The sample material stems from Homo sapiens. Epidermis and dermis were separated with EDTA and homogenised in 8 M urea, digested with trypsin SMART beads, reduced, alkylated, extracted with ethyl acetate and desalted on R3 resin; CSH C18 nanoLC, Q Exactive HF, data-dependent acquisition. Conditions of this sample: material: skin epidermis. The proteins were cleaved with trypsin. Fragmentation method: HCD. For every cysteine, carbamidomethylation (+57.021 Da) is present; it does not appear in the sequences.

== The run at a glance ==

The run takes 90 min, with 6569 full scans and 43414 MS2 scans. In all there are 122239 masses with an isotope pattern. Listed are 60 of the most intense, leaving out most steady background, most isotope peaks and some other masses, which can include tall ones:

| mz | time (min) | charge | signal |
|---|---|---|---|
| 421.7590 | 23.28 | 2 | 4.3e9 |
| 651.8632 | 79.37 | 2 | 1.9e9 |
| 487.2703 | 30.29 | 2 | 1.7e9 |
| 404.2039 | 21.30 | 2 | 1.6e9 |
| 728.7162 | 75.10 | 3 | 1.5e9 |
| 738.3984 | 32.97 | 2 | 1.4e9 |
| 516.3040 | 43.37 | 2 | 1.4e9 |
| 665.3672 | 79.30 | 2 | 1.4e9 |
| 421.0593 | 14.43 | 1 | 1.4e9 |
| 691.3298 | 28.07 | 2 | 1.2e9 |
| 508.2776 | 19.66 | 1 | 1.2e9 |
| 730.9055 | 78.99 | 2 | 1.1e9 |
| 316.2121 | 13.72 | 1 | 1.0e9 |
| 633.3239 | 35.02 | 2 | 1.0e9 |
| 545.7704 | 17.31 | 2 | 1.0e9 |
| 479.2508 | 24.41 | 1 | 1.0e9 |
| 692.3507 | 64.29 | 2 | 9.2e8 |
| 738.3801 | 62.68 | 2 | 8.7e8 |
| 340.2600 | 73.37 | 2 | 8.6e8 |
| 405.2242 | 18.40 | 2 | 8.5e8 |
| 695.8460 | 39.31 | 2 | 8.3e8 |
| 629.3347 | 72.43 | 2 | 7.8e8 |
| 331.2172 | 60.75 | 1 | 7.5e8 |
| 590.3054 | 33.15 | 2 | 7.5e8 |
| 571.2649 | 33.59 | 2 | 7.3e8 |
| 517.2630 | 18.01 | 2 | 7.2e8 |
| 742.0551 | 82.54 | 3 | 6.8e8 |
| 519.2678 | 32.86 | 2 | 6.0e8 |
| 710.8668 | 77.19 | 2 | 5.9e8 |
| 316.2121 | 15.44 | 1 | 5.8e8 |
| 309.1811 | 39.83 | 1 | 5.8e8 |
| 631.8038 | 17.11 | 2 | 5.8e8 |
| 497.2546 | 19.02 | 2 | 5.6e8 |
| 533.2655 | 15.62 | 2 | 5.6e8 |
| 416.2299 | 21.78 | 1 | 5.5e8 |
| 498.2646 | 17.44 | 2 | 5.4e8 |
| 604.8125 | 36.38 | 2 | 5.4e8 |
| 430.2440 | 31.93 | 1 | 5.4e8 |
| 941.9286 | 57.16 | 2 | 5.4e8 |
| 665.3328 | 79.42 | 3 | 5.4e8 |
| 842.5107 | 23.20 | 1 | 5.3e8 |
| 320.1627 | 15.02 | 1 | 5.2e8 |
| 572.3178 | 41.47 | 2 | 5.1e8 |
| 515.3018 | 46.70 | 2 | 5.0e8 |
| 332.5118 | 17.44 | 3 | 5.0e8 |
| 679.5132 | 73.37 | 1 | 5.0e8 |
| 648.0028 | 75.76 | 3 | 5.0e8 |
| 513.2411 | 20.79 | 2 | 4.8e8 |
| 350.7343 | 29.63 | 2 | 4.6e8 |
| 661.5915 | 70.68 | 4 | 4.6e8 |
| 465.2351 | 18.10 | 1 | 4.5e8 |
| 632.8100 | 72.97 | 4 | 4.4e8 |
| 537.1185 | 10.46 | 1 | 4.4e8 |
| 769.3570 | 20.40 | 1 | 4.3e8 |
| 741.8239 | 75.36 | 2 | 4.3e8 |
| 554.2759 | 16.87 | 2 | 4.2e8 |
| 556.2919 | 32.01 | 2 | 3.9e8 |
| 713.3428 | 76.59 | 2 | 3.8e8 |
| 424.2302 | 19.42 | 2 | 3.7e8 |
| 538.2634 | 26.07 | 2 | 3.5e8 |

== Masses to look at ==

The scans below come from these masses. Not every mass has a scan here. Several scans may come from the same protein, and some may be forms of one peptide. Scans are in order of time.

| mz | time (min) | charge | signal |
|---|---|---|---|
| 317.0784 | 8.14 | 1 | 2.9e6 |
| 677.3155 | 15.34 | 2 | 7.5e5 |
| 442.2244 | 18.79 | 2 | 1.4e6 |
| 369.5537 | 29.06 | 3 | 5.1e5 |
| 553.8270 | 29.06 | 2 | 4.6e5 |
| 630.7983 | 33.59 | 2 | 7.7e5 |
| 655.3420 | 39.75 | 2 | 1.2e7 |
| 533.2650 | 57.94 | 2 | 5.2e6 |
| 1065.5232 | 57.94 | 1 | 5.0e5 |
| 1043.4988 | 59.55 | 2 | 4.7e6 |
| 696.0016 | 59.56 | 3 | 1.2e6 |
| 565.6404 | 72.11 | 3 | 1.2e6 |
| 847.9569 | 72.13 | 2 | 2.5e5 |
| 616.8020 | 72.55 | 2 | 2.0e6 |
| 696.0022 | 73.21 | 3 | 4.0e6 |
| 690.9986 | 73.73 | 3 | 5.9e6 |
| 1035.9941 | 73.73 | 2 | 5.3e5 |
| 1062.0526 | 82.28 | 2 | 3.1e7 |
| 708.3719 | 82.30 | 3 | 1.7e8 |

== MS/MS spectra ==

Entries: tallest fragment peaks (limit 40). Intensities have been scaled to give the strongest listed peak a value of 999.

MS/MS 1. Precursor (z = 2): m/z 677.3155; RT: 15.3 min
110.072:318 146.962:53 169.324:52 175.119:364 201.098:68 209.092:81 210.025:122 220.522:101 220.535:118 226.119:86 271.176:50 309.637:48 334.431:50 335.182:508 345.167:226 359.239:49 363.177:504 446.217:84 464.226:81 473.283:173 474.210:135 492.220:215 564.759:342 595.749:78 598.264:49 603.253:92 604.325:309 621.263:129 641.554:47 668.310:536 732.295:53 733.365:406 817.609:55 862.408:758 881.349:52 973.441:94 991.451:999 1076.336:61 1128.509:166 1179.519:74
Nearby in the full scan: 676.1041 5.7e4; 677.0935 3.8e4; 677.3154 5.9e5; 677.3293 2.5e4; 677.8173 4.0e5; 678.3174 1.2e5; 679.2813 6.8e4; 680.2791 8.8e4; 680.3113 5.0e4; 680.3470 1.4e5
Proposed peptides:
1. KN(-17.03)HEEEMNALR | 0.40
Assignments: imm(H) 110.07; y1 175.12; b2-NH3 209.09; b2 226.12; y2-NH3 271.18; a3 335.18; b3-H2O 345.17; y3 359.24; b3 363.18; a4 464.23; y4 473.28; b4-H2O 474.21; b4 492.22; y9++ 564.76; b5-H2O 603.25; y5 604.33; b5 621.26; precursor-H2O++ 668.31; b6-H2O 732.30; y6 733.37; y7 862.41; b7 881.35; y8-H2O 973.44; y8 991.45; y9 1128.51; b10 1179.52

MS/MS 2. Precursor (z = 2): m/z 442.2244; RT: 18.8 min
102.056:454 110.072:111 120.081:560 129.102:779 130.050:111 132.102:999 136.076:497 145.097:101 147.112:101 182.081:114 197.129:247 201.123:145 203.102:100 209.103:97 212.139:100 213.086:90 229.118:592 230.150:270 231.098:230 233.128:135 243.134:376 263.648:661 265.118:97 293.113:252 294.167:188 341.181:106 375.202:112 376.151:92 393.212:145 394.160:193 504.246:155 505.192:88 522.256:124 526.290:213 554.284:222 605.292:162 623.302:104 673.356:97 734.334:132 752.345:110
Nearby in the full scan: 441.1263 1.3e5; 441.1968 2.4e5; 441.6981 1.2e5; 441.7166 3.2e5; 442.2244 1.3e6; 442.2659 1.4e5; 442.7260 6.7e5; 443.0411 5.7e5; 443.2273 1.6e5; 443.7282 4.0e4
Proposed peptides:
1. TKYETEL | 0.99
Assignments: imm(E) 102.06; y1 132.10; imm(Y) 136.08; b2-H2O 212.14; b2 230.15; y2-H2O 243.13; b3-H2O 375.20; int. YET-H2O 376.15; b3 393.21; int. YET 394.16; b4-H2O 504.25; b4 522.26; b5-H2O 605.29; b5 623.30; b6-H2O 734.33; b6 752.35

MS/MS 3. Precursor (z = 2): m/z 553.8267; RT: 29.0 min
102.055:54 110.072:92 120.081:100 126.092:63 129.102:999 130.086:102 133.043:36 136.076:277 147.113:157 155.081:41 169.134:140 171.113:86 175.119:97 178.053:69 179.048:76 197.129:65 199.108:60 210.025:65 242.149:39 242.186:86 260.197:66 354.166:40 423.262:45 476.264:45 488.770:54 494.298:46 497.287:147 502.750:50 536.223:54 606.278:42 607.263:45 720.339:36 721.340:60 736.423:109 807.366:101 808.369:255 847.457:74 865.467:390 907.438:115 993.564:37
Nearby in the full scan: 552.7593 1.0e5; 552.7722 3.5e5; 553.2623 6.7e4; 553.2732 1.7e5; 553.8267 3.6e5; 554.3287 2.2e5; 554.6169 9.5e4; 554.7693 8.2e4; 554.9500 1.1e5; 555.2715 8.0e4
Proposed peptides:
1. LKEELAYLK | 0.99
Assignments: imm(E) 102.06; y1-H2O 129.10; y1-NH3 130.09; imm(Y) 136.08; y1 147.11; b2 242.19; y2 260.20; y3 423.26; y8-NH3++ 488.77; y4 494.30; y8++ 497.29; y6 736.42; b7 847.46; y7 865.47; y8 993.56

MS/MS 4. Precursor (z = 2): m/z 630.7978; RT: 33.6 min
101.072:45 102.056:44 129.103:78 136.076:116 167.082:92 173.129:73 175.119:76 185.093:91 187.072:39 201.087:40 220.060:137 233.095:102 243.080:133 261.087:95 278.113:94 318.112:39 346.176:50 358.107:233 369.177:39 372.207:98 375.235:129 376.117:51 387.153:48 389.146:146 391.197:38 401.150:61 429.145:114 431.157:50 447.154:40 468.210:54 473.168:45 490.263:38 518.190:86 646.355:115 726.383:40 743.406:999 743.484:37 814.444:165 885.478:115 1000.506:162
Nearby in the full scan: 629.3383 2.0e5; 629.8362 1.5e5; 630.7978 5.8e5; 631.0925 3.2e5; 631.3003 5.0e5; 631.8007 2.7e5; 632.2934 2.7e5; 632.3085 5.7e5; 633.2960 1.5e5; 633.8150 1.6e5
Proposed peptides:
1. EMDAAPGVDLSR | 0.99
Assignments: a1 102.06; y1 175.12; int. DA 187.07; a2 233.10; b2-H2O 243.08; b2 261.09; int. MDA 318.11; b3-H2O 358.11; int. PGVD 369.18; y7++ 372.21; y3 375.24; b3 376.12; b4-H2O 429.15; b4 447.15; y4 490.26; b5 518.19; y6 646.36; y7-NH3 726.38; y7 743.41; y8 814.44; y9 885.48; y10 1000.51

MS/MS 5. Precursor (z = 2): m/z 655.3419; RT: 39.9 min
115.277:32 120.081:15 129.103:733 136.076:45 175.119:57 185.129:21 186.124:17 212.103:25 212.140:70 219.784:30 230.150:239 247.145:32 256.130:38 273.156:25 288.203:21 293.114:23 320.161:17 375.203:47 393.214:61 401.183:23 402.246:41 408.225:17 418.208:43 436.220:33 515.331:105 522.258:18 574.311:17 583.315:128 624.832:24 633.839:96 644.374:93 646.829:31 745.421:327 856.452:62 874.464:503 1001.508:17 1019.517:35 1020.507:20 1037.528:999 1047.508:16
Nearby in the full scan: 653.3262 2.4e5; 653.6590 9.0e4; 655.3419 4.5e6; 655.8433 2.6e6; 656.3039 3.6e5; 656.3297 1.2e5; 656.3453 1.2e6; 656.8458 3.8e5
Proposed peptides:
1. (+43.01)-TKYETELNLR | 0.80
Assignments: imm(Y) 136.08; y1 175.12; b2-NH3 256.13; b2 273.16; y2 288.20; int. YE 293.11; y3 402.25; a3 408.23; b3-H2O 418.21; b3 436.22; y4 515.33; int. KYET 522.26; y9-H2O++ 574.31; y9++ 583.32; y5 644.37; precursor-NH3++ 646.83; y6 745.42; y7-H2O 856.45; y7 874.46; y8-H2O 1019.52; y8-NH3 1020.51; y8 1037.53

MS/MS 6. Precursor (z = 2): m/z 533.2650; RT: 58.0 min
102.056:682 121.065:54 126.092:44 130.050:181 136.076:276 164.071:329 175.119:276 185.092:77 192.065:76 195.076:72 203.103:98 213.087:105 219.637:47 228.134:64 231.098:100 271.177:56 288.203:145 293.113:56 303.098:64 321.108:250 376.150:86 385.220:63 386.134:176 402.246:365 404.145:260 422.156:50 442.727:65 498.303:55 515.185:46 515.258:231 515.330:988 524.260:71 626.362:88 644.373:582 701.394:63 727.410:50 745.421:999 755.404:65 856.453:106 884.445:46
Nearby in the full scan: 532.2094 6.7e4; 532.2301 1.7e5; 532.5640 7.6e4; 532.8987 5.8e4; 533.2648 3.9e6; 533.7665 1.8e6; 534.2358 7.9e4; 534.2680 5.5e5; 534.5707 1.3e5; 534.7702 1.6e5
Proposed peptides:
1. (+27.99)-YETELNLR | 0.90
Assignments: imm(E) 102.06; imm(Y) 136.08; a1 164.07; y1 175.12; b1 192.07; int. ET-CO 203.10; int. ET-H2O 213.09; int. LN 228.13; int. ET 231.10; y2-NH3 271.18; y2 288.20; a2 293.11; b2-H2O 303.10; b2 321.11; y3-NH3 385.22; y3 402.25; b3-H2O 404.15; b3 422.16; y4-NH3 498.30; y4 515.33; precursor-H2O++ 524.26; y5-H2O 626.36; y5 644.37; y6-H2O 727.41; y6 745.42; y7-H2O 856.45

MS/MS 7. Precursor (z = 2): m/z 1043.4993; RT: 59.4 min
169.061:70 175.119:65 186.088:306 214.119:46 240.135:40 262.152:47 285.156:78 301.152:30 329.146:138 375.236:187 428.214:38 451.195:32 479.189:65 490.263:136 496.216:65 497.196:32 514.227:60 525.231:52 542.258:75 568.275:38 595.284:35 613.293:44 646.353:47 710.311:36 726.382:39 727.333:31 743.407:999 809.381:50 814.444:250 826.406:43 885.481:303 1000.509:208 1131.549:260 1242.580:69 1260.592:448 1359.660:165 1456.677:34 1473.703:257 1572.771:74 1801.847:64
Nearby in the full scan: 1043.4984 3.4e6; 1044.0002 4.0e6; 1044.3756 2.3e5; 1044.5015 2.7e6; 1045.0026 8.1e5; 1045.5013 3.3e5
Compared with scan 4, the neutral mass is about 825.40 Da heavier. Shared peaks include scan 4's y1, y3, y4, y6, y7, y8, y9 and y10.
Proposed peptides:
1. GQVGGDVNVEMDAAPGVDLSR | 0.99
Assignments: b2-NH3 169.06; y1 175.12; b2 186.09; int. VN 214.12; int. AAP 240.14; y2 262.15; b3 285.16; int. DVN 329.15; y3 375.24; int. DVNV 428.21; y4 490.26; b6-H2O 496.22; b6-NH3 497.20; b6 514.23; b7-H2O 595.28; b7 613.29; y6 646.35; b8-NH3 710.31; y7-NH3 726.38; b8 727.33; y7 743.41; b9-NH3 809.38; y8 814.44; b9 826.41; y9 885.48; y10 1000.51; y11 1131.55; y12-H2O 1242.58; y12 1260.59; y13 1359.66; y14-NH3 1456.68; y14 1473.70; y15 1572.77; y18 1801.85

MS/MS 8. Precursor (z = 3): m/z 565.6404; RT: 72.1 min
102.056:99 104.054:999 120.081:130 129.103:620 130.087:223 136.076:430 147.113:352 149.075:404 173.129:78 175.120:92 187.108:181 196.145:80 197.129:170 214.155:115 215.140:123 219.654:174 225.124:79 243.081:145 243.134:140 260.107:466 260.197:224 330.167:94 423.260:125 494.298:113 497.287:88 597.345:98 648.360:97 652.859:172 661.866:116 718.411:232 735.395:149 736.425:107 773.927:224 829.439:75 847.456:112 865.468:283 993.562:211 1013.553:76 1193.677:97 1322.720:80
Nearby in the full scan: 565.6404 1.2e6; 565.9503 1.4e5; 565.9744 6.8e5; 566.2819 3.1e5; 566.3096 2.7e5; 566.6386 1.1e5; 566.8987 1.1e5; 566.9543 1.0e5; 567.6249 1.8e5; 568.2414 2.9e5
Against scan 3, the neutral mass is about 588.26 Da heavier. The peaks in common include scan 3's y1, y2, y3, y4, y6, y7, y8 and y8++.
Proposed peptides:
1. MQIESLKEELAYLK | 0.99
Assignments: imm(E) 102.06; imm(M) 104.05; y1-H2O 129.10; y1-NH3 130.09; imm(Y) 136.08; y1 147.11; int. IE-CO 215.14; int. IE-H2O 225.12; b2-NH3 243.08; int. IE 243.13; b2 260.11; y2 260.20; int. IES 330.17; y3 423.26; y4 494.30; y8++ 497.29; y10++ 597.35; y11-H2O++ 652.86; y11++ 661.87; y12++ 718.41; y6 736.43; y13-NH3++ 773.93; y7-H2O 847.46; y7 865.47; y8 993.56; y10 1193.68; y11 1322.72

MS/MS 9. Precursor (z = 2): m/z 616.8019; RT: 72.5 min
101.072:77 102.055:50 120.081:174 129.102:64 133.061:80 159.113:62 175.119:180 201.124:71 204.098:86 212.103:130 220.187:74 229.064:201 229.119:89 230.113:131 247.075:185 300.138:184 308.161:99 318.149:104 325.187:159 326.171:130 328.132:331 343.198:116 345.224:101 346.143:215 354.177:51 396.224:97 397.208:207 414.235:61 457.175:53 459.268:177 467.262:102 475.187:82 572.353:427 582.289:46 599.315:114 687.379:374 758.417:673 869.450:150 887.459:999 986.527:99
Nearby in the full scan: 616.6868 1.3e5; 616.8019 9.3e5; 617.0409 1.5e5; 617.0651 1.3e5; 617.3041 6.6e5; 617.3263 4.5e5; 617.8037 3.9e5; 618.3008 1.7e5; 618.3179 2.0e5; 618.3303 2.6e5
Proposed peptides:
1. (+27.99)-MSVEADINGLR | 0.85
Assignments: imm(E) 102.06; y1 175.12; int. VE-CO 201.12; b2-H2O 229.06; int. VE 229.12; b2 247.08; a3 318.15; b3-H2O 328.13; y3 345.22; b3 346.14; b4-H2O 457.18; y4 459.27; b4 475.19; y5 572.35; y6 687.38; y7 758.42; y8-H2O 869.45; y8 887.46; y9 986.53

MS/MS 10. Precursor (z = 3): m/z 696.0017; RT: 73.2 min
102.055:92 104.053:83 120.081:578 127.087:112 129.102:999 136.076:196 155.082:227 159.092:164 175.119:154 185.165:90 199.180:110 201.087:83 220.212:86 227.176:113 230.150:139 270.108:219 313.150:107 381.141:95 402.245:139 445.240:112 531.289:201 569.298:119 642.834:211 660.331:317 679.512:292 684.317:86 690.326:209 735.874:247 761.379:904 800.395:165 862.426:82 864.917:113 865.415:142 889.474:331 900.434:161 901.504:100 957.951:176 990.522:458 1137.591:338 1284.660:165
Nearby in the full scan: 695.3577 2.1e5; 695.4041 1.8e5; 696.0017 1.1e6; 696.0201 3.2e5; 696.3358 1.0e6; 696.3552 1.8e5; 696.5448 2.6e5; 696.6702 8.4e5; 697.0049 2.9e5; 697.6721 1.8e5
Proposed peptides:
1. (+43.01)-KDAEEWFFTKTEELNR | 0.80
2. K(+43.01)DAEEWFFTKTEELNR | 0.05
Same sequence; the site is what is uncertain.
Assignments, taking the likeliest candidate: imm(E) 102.06; imm(F) 120.08; imm(W) 159.09; y1 175.12; int. AE 201.09; int. TK 230.15; b2-NH3 270.11; y3 402.25; y7++ 445.24; y4 531.29; y9++ 569.30; y10++ 642.83; y5 660.33; precursor-NH3+++ 690.33; y11++ 735.87; y6 761.38; y12++ 800.40; y13++ 864.92; y13++ isotope 865.42; y7 889.47; y14++ 900.43; y15++ 957.95; y8 990.52; y9 1137.59; y10 1284.66

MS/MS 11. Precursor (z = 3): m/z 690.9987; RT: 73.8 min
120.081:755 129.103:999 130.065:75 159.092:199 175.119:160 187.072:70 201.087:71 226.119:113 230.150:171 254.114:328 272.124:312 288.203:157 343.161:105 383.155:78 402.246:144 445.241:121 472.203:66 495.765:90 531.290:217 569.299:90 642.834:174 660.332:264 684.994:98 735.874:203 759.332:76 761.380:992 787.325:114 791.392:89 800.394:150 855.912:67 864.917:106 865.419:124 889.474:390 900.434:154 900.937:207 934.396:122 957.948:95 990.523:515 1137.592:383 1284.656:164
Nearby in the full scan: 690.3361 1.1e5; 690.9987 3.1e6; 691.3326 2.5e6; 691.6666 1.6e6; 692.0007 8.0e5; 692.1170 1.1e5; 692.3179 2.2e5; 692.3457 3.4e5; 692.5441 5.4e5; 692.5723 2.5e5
Proposed peptides:
1. (+27.99)-KDAEEWFFTKTEELNR | 0.85
Assignments: imm(F) 120.08; a1 129.10; imm(W) 159.09; y1 175.12; int. DA 187.07; int. AE 201.09; int. TK 230.15; b2-H2O 254.11; b2 272.12; b3 343.16; y3 402.25; y7++ 445.24; b4 472.20; y8++ 495.77; y4 531.29; y9++ 569.30; y10++ 642.83; y5 660.33; precursor-H2O+++ 684.99; y11++ 735.87; a6 759.33; y6 761.38; b6 787.33; y12-H2O++ 791.39; y12++ 800.39; y13-H2O++ 855.91; y13++ 864.92; y13++ isotope 865.42; y7 889.47; y14++ 900.43; y14++ isotope 900.94; b7 934.40; y15++ 957.95; y8 990.52; y9 1137.59; y10 1284.66

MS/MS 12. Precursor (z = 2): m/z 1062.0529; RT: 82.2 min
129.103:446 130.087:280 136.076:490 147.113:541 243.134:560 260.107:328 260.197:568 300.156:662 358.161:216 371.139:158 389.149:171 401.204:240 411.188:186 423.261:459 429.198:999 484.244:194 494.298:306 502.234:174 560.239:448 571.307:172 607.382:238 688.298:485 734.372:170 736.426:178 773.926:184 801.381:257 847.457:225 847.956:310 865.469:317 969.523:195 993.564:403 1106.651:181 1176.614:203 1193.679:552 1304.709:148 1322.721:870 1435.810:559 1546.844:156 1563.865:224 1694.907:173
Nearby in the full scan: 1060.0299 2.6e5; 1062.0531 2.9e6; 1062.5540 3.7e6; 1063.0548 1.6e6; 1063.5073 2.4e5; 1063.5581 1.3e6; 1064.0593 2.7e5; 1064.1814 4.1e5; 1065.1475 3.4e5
Compared with scan 8, the neutral mass is about 428.19 Da heavier. Recurring here: scan 8's y2, y3, y4, y6, y7, y8, y10 and y11. Shifted by that mass: that scan's b2 to 688.30 (b6 here).
Proposed peptides:
1. ADLEMQIESLKEELAYLK | 0.99
Assignments: y1-H2O 129.10; y1-NH3 130.09; imm(Y) 136.08; y1 147.11; int. LE 243.13; int. MQ 260.11; y2 260.20; b3 300.16; int. DLE 358.16; int. EMQ-H2O 371.14; int. EMQ 389.15; a4 401.20; b4-H2O 411.19; y3 423.26; b4 429.20; y4 494.30; int. LEMQ 502.23; b5 560.24; y5 607.38; b6 688.30; y6 736.43; y13-NH3++ 773.93; b7 801.38; y7-H2O 847.46; y14++ 847.96; y7 865.47; y8 993.56; y9 1106.65; y10 1193.68; y11-H2O 1304.71; y11 1322.72; y12 1435.81; y13-NH3 1546.84; y13 1563.87; y14 1694.91

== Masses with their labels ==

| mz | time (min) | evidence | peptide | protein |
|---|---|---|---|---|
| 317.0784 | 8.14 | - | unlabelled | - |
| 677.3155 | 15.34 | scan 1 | KN(-17.03)HEEEMNALR (only a guess) | KRT14 (or a close relative), if the peptide is right |
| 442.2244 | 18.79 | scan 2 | TKYETEL | KRT14 (or a close relative) |
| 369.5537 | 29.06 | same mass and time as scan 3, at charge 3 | LKEELAYLK | KRT14 (or a close relative) |
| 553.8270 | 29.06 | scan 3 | LKEELAYLK | KRT14 (or a close relative) |
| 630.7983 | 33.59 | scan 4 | EMDAAPGVDLSR | KRT14 (or a close relative) |
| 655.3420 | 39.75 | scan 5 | (+43.01)-TKYETELNLR (uncertain) | KRT14 (or a close relative), if the peptide is right |
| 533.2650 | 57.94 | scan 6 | (+27.99)-YETELNLR | KRT14 (or a close relative) |
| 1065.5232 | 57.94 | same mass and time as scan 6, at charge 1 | (+27.99)-YETELNLR | KRT14 (or a close relative) |
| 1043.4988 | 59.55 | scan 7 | GQVGGDVNVEMDAAPGVDLSR | KRT14 (or a close relative) |
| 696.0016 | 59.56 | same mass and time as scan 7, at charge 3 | GQVGGDVNVEMDAAPGVDLSR | KRT14 (or a close relative) |
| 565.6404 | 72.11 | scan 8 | MQIESLKEELAYLK | KRT14 (or a close relative) |
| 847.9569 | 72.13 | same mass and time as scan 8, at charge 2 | MQIESLKEELAYLK | KRT14 (or a close relative) |
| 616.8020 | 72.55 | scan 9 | (+27.99)-MSVEADINGLR | KRT14 (or a close relative) |
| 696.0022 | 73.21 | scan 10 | (+43.01)-KDAEEWFFTKTEELNR (site uncertain) | KRT14 (or a close relative) |
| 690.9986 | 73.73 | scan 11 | (+27.99)-KDAEEWFFTKTEELNR | KRT14 (or a close relative) |
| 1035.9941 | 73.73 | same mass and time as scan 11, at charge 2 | (+27.99)-KDAEEWFFTKTEELNR | KRT14 (or a close relative) |
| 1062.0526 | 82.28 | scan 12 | ADLEMQIESLKEELAYLK | KRT14 (or a close relative) |
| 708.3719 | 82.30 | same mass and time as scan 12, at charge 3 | ADLEMQIESLKEELAYLK | KRT14 (or a close relative) |

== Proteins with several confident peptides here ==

- Scans 2, 3, 4, 6, 7, 8, 9, 10, 11 and 12: 9 peptides of Keratin, type I cytoskeletal 14 (KRT14, P02533). These scans cover residues 202-222, 233-250, 262-282 and 300-315 of its 472 residues. 4 of the peptides could also come from a close relative. Scans 1 and 5 may belong here too.